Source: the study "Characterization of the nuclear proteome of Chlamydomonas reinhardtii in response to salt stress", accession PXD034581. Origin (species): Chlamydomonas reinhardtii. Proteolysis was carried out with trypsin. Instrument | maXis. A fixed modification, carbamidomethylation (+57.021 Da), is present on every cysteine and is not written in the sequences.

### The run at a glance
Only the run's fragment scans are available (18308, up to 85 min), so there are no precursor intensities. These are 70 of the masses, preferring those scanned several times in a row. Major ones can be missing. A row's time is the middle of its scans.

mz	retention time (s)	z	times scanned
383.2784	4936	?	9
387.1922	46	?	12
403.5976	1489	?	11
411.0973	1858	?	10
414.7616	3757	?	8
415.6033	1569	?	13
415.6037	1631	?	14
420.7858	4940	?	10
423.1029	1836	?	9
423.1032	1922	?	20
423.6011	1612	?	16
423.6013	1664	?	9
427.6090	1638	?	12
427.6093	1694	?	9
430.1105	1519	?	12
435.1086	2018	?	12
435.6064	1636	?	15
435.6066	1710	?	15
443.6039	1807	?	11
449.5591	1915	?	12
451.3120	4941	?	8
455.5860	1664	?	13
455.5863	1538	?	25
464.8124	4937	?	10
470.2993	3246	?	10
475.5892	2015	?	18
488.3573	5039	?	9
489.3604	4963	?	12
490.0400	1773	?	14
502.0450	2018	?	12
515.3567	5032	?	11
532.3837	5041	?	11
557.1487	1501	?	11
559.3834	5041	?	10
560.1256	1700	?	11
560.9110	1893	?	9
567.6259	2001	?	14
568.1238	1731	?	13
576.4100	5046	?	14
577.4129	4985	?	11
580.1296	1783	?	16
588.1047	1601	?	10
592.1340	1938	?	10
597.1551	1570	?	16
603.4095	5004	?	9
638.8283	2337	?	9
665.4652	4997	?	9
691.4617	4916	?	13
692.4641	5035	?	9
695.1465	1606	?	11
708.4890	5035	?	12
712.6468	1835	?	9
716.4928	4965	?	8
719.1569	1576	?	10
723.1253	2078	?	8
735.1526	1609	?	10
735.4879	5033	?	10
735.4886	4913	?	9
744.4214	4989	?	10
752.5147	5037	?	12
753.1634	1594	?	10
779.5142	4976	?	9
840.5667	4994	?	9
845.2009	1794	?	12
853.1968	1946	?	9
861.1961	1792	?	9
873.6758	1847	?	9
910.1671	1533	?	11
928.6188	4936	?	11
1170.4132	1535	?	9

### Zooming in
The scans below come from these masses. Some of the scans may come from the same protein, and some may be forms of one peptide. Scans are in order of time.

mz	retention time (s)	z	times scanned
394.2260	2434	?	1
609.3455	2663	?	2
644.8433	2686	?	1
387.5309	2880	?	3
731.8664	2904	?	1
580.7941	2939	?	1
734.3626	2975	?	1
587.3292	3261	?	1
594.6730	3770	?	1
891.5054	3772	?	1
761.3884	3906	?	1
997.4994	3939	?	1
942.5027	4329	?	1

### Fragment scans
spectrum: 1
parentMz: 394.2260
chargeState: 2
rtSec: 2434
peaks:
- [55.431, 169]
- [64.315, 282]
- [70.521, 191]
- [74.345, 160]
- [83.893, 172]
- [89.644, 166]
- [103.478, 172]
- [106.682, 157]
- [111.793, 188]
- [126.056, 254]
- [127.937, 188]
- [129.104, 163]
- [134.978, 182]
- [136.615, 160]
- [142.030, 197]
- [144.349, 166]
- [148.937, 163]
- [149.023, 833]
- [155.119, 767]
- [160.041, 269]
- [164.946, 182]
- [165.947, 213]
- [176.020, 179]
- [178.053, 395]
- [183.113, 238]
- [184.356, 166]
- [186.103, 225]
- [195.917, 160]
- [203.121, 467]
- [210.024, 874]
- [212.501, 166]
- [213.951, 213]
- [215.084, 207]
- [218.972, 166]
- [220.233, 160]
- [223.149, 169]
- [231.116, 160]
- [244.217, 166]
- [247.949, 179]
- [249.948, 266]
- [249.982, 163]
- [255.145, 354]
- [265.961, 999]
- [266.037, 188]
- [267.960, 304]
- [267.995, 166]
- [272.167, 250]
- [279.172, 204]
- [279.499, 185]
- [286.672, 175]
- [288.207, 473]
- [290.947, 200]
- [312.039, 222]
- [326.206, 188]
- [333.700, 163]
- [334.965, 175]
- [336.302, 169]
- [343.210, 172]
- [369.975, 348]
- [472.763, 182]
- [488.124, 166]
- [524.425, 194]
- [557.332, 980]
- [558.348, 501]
Annotated peaks: 557.332 = y5, 203.121 = a2, 255.145 = y2-NH3, 272.167 = y2, 279.172 = y5^2+, 343.210 = y3, 231.116 = b2
Ranked matches: {"VMTIAPR": "65%", "other": "35%"}
Protein: Starch synthase, chloroplastic/amyloplastic (CHLRE_17g721500v5, A0A2K3CQC6), if the peptide is right

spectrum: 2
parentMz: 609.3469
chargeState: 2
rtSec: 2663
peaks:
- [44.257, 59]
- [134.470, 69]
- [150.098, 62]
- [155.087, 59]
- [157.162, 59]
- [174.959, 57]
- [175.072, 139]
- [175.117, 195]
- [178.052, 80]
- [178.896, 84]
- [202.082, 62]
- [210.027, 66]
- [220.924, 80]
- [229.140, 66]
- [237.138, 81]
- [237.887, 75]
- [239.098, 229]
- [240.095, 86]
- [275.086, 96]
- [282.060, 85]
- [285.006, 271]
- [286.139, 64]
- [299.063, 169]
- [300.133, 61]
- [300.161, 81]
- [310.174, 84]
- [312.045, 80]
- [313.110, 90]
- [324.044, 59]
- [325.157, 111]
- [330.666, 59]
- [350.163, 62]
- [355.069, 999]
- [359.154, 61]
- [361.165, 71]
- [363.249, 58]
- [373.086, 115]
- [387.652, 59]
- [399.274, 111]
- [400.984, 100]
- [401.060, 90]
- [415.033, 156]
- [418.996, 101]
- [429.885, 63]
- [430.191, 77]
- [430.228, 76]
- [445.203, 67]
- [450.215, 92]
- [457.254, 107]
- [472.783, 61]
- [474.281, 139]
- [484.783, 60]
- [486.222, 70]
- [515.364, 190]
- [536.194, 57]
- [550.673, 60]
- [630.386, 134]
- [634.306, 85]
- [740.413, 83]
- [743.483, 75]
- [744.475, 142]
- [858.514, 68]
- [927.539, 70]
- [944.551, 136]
Annotated peaks: 175.117 = y1, 515.364 = y4, 175.072 = b2, 944.551 = y8, 630.386 = y5, 399.274 = y3-NH3, 743.483 = y6, 361.165 = b4, 927.539 = y8-NH3, 472.783 = y8^2+
Ranked matches: {"SSVSNIDVLKR": "99%"}
Protein: Cilia- and flagella-associated protein 58 central coiled coil domain-containing protein (CHLRE_13g584400v5, A8HUA7)

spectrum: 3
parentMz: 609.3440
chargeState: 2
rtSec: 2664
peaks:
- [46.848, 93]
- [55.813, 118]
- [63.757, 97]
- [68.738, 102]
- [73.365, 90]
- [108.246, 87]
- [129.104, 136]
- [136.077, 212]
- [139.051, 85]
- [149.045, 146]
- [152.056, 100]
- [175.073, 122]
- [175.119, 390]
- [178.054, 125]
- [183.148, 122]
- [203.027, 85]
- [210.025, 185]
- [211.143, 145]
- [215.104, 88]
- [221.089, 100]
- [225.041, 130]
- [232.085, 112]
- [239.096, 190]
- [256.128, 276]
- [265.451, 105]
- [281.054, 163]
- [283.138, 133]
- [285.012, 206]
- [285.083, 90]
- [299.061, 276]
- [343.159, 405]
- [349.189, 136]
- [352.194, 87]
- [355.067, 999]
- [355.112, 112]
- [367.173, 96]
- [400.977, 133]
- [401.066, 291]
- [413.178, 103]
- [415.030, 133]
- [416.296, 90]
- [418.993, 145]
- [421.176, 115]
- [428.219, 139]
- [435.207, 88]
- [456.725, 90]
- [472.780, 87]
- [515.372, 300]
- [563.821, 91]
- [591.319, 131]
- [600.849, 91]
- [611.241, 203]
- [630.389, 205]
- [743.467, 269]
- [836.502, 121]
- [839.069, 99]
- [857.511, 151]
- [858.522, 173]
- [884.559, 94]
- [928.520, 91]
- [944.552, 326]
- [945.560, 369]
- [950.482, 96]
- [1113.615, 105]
The same precursor as scan 2 and at about the same time. Recurring here: scan 2's b2, y1, y4, y5, y6, y8 and y8^2+.
Annotated peaks: 343.159 = b4-H2O, 175.119 = y1, 945.560 = y8 M+1, 944.552 = y8, 515.372 = y4, 256.128 = b3-H2O, 743.467 = y6, 630.389 = y5, 857.511 = y7, 175.073 = b2, 1113.615 = y10-NH3, 416.296 = y3, 472.780 = y8^2+
Ranked matches: {"SSVSNIDVLKR": "99%"}
Protein: Cilia- and flagella-associated protein 58 central coiled coil domain-containing protein (CHLRE_13g584400v5, A8HUA7)

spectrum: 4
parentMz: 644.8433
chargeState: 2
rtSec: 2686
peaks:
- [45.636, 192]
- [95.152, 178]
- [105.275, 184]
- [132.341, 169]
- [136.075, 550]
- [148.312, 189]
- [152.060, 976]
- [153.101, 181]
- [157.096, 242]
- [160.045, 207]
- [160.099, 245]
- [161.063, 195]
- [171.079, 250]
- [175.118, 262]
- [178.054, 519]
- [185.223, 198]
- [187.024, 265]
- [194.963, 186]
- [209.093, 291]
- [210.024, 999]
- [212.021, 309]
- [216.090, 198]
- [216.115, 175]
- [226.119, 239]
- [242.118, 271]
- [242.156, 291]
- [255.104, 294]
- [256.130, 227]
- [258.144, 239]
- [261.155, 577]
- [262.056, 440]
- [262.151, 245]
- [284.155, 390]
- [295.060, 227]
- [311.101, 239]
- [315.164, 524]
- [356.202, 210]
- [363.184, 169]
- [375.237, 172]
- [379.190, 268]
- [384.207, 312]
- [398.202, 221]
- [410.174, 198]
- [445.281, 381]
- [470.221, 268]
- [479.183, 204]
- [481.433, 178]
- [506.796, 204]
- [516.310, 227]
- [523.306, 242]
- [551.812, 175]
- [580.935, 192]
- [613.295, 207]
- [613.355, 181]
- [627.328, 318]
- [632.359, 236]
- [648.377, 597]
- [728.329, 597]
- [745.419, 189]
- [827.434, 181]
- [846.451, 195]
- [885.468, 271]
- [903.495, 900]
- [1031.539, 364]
Annotated peaks: 903.495 = y11, 261.155 = y3, 315.164 = b4, 445.281 = y5, 1031.539 = y13, 885.468 = y11-H2O, 258.144 = b3, 516.310 = y6, 613.295 = b8-H2O, 745.419 = y9
Ranked matches: {"SGLGAGTSAAALAGGK": "90%"}
Protein: Putative rRNA methyltransferase (CHLRE_12g529500v5, A0A2K3D4Q6)

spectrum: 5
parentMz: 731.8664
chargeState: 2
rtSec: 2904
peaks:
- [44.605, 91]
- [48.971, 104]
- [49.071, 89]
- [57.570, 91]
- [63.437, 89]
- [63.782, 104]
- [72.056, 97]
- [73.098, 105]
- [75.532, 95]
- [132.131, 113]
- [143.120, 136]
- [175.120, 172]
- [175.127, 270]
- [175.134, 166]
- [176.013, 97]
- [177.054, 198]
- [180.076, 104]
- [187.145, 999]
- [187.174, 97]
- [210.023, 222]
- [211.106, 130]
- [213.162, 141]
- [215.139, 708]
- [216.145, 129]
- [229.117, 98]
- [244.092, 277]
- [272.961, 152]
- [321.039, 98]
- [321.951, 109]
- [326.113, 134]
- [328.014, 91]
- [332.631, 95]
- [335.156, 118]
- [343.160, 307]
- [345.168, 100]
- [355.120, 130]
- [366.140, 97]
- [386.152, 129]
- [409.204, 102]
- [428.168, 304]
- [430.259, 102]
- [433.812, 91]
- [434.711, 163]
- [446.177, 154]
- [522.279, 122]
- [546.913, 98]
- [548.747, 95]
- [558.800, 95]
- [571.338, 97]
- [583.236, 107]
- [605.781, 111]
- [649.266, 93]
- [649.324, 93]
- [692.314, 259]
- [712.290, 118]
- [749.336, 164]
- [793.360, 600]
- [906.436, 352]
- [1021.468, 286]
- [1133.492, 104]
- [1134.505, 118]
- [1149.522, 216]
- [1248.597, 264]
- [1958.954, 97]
Annotated peaks: 187.145 = a2, 215.139 = b2, 793.360 = y6, 906.436 = y7, 343.160 = internal VQD, 1021.468 = y8, 1248.597 = y10, 692.314 = y5, 1149.522 = y9, 175.120 = y1, 446.177 = y3-NH3
Ranked matches: {"TLVQDITTQQCR": "99%"}
Protein: Putative rRNA methyltransferase (CHLRE_12g529500v5, A0A2K3D4Q6)

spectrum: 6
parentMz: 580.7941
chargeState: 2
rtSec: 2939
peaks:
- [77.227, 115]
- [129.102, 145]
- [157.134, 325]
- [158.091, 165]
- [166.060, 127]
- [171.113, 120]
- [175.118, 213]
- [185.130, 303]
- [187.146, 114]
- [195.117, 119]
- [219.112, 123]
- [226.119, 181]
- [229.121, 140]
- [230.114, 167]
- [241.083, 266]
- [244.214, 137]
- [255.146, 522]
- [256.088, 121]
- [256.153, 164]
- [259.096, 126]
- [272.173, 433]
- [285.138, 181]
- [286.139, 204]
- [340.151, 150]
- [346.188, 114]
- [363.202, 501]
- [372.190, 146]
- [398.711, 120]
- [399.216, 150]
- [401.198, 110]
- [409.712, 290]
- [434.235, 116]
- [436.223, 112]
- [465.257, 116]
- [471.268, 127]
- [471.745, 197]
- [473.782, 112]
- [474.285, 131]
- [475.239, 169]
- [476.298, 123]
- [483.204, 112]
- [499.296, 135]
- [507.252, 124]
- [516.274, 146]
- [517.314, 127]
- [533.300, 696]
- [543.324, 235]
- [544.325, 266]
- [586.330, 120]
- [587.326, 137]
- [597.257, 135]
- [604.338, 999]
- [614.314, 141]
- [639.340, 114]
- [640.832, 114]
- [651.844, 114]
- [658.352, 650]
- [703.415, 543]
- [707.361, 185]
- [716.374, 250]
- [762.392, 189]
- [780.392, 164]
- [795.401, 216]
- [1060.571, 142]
Annotated peaks: 658.352 = y6, 255.146 = y2-NH3, 272.173 = y2, 543.324 = y5, 795.401 = y7, 175.118 = y1, 471.745 = y8^2+, 158.091 = y1-NH3, 507.252 = y9^2+, 219.112 = b2
Ranked matches: {"FAFHDTGLPR": "99%"}
Protein: Putative rRNA methyltransferase (CHLRE_12g529500v5, A0A2K3D4Q6)

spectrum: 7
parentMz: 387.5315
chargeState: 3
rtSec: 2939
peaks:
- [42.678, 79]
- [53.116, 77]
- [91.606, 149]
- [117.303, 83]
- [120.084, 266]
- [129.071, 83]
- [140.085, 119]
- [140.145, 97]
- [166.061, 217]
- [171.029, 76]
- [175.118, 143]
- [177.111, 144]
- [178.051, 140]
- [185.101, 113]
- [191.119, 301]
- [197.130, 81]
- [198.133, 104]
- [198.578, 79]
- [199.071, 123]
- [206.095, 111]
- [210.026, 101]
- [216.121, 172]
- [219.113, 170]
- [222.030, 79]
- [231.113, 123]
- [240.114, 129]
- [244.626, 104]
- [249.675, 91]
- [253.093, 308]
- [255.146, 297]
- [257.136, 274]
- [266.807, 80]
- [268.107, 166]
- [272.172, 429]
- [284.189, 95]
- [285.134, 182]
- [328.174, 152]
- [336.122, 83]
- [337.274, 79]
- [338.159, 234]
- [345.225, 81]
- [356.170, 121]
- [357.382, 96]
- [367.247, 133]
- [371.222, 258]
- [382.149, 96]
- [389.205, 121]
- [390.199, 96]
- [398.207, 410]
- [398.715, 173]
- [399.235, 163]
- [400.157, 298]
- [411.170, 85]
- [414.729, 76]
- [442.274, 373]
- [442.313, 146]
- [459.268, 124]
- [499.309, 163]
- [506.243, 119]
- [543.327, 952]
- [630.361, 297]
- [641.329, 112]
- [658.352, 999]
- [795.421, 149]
The same neutral mass as scan 6, in a different charge state and at about the same time. The peaks in common include that scan's b2, y1, y2, y5 and y6.
Annotated peaks: 658.352 = y6, 543.327 = y5, 272.172 = y2, 398.207 = y7^2+, 442.274 = y4, 253.093 = internal HD, 191.119 = a2, 255.146 = y2-NH3, 120.084 = immonium F, 285.134 = internal FH, 219.113 = b2, 795.421 = y7, 175.118 = y1, 367.247 = y3-H2O, 356.170 = internal AFH, 389.205 = y7-H2O^2+, 641.329 = y6-NH3
Ranked matches: {"FAFHDTGLPR": "99%"}
Protein: Putative rRNA methyltransferase (CHLRE_12g529500v5, A0A2K3D4Q6)

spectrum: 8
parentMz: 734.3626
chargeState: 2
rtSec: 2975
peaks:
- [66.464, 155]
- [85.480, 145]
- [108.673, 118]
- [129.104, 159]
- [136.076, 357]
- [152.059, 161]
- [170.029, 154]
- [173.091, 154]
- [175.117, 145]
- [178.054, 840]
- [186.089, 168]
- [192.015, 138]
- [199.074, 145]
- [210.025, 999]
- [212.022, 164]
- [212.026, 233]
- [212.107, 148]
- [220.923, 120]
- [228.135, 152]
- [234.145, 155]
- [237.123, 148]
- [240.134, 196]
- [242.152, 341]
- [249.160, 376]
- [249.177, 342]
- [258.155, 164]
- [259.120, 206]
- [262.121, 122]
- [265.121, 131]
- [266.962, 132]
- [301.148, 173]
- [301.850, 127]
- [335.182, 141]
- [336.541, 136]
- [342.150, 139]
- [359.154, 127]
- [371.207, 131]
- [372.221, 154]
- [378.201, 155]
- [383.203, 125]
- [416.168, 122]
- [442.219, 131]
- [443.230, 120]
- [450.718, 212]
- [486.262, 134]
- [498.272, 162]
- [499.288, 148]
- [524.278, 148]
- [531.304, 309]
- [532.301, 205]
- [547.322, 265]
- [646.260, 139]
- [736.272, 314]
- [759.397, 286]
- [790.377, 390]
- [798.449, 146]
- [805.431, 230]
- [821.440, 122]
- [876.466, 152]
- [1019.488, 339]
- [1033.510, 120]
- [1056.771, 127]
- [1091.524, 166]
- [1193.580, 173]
Annotated peaks: 790.377 = y7, 249.160 = a2, 136.076 = immonium Y, 1019.488 = y9, 531.304 = y4, 450.718 = y8-H2O^2+, 378.201 = b3, 175.117 = y1
Ranked matches: {"LYTATQGSDVWAR": "90%"}
Protein: Uncharacterized protein (CHLRE_02g144450v5, A8J0T8)

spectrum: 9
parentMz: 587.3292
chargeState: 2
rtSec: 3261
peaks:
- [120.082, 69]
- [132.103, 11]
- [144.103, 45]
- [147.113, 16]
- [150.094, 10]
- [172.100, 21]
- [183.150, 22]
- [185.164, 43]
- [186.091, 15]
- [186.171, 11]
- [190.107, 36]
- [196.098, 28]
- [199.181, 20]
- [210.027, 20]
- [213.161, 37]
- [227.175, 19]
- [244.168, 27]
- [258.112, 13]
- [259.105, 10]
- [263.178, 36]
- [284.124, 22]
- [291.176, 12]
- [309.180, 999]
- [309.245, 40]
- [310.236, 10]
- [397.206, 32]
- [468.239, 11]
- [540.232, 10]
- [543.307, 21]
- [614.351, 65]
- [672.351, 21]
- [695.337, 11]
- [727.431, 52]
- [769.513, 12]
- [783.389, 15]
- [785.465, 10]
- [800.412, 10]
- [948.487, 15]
Annotated peaks: 120.082 = immonium F, 244.168 = y2, 672.351 = y6, 543.307 = y5, 199.181 = a2, 227.175 = b2, 147.113 = y1, 783.389 = y7-NH3, 800.412 = y7
Ranked matches: {"ILFQEVAEPK": "90%"}
Protein: Putative rRNA methyltransferase (CHLRE_12g529500v5, A0A2K3D4Q6)

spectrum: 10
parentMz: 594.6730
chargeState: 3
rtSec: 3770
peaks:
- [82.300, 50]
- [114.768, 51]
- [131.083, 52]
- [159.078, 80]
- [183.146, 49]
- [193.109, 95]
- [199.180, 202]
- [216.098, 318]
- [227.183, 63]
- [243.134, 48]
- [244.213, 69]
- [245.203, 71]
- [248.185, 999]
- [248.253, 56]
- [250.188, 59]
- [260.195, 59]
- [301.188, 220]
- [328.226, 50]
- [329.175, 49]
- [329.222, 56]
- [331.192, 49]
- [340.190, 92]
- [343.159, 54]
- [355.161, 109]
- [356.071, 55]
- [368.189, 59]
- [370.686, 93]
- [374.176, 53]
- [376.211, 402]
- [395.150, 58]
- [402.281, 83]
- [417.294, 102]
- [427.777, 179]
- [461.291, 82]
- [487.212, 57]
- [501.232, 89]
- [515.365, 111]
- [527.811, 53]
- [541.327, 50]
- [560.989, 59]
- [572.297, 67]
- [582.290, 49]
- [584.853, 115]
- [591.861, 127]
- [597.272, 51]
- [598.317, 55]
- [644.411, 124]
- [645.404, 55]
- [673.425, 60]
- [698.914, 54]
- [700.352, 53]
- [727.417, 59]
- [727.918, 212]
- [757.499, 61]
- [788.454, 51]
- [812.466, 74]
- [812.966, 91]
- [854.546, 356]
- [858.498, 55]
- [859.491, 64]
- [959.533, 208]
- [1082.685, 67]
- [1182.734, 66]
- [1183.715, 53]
Annotated peaks: 854.546 = y7, 216.098 = b3, 427.777 = y7^2+, 591.861 = y11^2+, 644.411 = y5, 515.365 = y4, 812.966 = y16^2+ M+1, 501.232 = b6, 402.281 = y3, 159.078 = b2, 812.466 = y16^2+, 1182.734 = y11, 757.499 = y6, 368.189 = b5-H2O, 727.417 = y14^2+, 343.159 = internal GLGD, 698.914 = y13^2+, 131.083 = a2, 582.290 = b7-H2O
Ranked matches: {"TGGLGDVTGGLPIELVKR": "99%"}
Protein: Starch synthase, chloroplastic/amyloplastic (CHLRE_17g721500v5, A0A2K3CQC6)

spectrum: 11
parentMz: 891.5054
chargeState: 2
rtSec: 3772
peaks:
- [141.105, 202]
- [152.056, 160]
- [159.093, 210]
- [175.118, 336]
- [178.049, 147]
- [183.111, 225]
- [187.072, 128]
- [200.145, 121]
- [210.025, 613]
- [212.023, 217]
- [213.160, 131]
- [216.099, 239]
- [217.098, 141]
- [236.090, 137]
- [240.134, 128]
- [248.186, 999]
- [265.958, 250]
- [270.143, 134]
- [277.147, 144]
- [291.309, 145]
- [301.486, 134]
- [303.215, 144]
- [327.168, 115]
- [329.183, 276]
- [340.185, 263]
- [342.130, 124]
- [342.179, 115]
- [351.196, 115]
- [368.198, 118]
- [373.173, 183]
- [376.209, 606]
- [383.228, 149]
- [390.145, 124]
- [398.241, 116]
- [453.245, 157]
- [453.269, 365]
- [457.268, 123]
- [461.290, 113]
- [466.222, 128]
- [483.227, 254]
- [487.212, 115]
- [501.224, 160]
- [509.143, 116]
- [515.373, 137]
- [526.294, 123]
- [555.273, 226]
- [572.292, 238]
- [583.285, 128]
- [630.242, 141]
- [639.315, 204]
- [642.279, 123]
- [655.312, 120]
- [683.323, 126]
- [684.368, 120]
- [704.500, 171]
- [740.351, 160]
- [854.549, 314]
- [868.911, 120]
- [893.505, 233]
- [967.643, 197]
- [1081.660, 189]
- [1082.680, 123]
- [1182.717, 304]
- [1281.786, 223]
Same neutral mass as scan 10, in a different charge state and at about the same time. Recurring here: that scan's b3, b6, y4, y7 and y11.
Annotated peaks: 453.269 = internal LPIE, 175.118 = y1, 854.549 = y7, 1182.717 = y11, 329.183 = b4, 340.185 = internal PIE, 483.227 = b6-H2O, 216.099 = b3, 1281.786 = y12, 967.643 = y8, 1081.660 = y10, 373.173 = internal GDVT, 501.224 = b6, 740.351 = b9-H2O, 303.215 = y2, 515.373 = y4, 683.323 = b8-H2O, 368.198 = b5-H2O
Ranked matches: {"TGGLGDVTGGLPIELVKR": "99%"}
Protein: Starch synthase, chloroplastic/amyloplastic (CHLRE_17g721500v5, A0A2K3CQC6)

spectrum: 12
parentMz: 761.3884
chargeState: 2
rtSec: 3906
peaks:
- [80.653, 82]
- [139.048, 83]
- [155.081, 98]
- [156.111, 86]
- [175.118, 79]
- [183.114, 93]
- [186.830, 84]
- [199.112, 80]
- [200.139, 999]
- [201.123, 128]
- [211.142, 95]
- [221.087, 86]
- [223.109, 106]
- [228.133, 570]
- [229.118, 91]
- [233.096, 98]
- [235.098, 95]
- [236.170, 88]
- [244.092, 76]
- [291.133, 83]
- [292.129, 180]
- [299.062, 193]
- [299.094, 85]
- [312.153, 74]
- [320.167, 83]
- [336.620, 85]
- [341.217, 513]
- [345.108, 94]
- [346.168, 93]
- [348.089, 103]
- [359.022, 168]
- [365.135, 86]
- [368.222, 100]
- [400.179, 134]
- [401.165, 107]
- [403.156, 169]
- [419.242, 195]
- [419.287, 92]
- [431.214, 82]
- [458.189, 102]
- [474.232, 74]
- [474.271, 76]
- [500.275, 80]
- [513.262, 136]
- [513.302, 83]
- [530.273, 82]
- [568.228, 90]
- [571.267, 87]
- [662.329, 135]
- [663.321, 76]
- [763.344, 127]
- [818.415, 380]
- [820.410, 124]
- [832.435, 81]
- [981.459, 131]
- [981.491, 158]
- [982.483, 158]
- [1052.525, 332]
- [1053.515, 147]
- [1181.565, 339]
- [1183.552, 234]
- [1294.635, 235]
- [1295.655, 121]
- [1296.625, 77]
Annotated peaks: 200.139 = a2, 228.133 = b2, 341.217 = b3, 818.415 = y7, 1181.565 = y10, 1052.525 = y9, 1294.635 = y11, 419.242 = y3, 292.129 = internal AYG, 981.491 = y8, 662.329 = y5, 400.179 = internal GVNE, 530.273 = y4-H2O, 175.118 = y1, 244.092 = internal NE
Ranked matches: {"NLLEAYGVNEIMR": "99%"}
Protein: Uncharacterized protein (CHLRE_16g691550v5, A0A2K3CSJ8)

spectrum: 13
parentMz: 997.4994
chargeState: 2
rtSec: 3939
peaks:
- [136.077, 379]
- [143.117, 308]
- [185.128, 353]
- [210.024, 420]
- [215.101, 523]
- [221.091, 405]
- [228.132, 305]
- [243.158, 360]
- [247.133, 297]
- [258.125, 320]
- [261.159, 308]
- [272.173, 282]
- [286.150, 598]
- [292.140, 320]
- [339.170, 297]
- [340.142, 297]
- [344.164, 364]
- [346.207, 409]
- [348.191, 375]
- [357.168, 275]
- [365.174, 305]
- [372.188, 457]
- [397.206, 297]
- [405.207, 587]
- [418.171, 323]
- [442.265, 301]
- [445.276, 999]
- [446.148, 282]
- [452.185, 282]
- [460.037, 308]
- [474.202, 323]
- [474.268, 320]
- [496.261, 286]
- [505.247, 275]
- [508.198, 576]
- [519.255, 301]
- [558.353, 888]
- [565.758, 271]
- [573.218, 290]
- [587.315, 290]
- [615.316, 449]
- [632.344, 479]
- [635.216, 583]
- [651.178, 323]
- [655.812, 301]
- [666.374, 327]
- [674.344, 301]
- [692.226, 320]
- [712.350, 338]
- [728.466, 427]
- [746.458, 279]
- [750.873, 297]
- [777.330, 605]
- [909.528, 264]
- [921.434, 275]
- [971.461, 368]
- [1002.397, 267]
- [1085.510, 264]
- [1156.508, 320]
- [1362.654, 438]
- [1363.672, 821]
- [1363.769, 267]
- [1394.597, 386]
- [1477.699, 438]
Annotated peaks: 445.276 = y4, 558.353 = y5, 405.207 = b4, 635.216 = internal PDFCD, 632.344 = b6, 615.316 = b6-NH3, 1362.654 = y12, 728.466 = y7, 346.207 = y3, 136.077 = immonium Y, 348.191 = b3, 185.128 = b2
Ranked matches: {"LAYGLNPDFCDAVLVAQK": "90%"}
Protein: Ribonucleoside-diphosphate reductase (CHLRE_12g492950v5, A8JDR3)

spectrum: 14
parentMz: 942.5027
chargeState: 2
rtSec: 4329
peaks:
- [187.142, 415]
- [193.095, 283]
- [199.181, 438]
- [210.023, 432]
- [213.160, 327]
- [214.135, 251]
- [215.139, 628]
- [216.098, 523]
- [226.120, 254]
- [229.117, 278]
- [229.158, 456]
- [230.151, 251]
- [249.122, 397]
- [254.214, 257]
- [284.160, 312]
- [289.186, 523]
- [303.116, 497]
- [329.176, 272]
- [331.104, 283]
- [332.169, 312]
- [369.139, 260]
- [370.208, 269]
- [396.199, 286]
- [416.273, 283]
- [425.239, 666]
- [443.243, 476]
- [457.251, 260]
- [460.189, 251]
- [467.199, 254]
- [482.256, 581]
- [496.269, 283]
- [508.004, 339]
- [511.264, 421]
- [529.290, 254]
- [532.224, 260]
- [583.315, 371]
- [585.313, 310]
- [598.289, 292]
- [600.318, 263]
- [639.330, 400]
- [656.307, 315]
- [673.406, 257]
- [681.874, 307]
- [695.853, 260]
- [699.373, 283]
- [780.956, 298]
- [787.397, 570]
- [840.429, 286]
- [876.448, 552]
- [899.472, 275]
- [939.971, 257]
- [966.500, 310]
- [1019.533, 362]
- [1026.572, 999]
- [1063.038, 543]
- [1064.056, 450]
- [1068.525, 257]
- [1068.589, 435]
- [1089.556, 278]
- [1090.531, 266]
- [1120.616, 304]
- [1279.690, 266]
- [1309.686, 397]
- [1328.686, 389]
Annotated peaks: 1026.572 = y10, 425.239 = b4-H2O, 215.139 = b2, 787.397 = b7, 289.186 = y3, 443.243 = b4, 511.264 = internal PGGWL, 187.142 = a2, 1328.686 = y13, 840.429 = b8-H2O, 370.208 = internal QVAA, 226.120 = internal APG
Ranked matches: {"TLLDLCAAPGGWLQVAAK": "90%"}
Protein: Putative rRNA methyltransferase (CHLRE_12g529500v5, A0A2K3D4Q6)

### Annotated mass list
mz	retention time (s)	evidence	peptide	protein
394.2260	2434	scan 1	VMTIAPR (uncertain)	Starch synthase, chloroplastic/amyloplastic (A0A2K3CQC6), if the peptide is right
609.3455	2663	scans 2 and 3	SSVSNIDVLKR	Cilia- and flagella-associated protein 58 central coiled coil domain-containing protein (A8HUA7)
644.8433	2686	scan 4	SGLGAGTSAAALAGGK	Putative rRNA methyltransferase (A0A2K3D4Q6)
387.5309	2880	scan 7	FAFHDTGLPR	Putative rRNA methyltransferase (A0A2K3D4Q6)
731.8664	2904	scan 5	TLVQDITTQQCR	Putative rRNA methyltransferase (A0A2K3D4Q6)
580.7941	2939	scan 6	FAFHDTGLPR	Putative rRNA methyltransferase (A0A2K3D4Q6)
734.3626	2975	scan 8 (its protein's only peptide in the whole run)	LYTATQGSDVWAR	Uncharacterized protein (A8J0T8) (rests on one peptide)
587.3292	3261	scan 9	ILFQEVAEPK	Putative rRNA methyltransferase (A0A2K3D4Q6)
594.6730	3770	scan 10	TGGLGDVTGGLPIELVKR	Starch synthase, chloroplastic/amyloplastic (A0A2K3CQC6)
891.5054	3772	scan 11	TGGLGDVTGGLPIELVKR	Starch synthase, chloroplastic/amyloplastic (A0A2K3CQC6)
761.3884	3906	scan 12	NLLEAYGVNEIMR	Uncharacterized protein (A0A2K3CSJ8)
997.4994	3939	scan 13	LAYGLNPDFCDAVLVAQK	Ribonucleoside-diphosphate reductase (A8JDR3)
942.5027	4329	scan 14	TLLDLCAAPGGWLQVAAK	Putative rRNA methyltransferase (A0A2K3D4Q6)

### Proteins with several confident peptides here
- Scans 4, 5, 6, 7, 9 and 14: 5 peptides of Putative rRNA methyltransferase (CHLRE_12g529500v5, A0A2K3D4Q6). These scans cover residues 46-63, 87-98, 214-223, 656-671 and 740-749 of its 882 residues.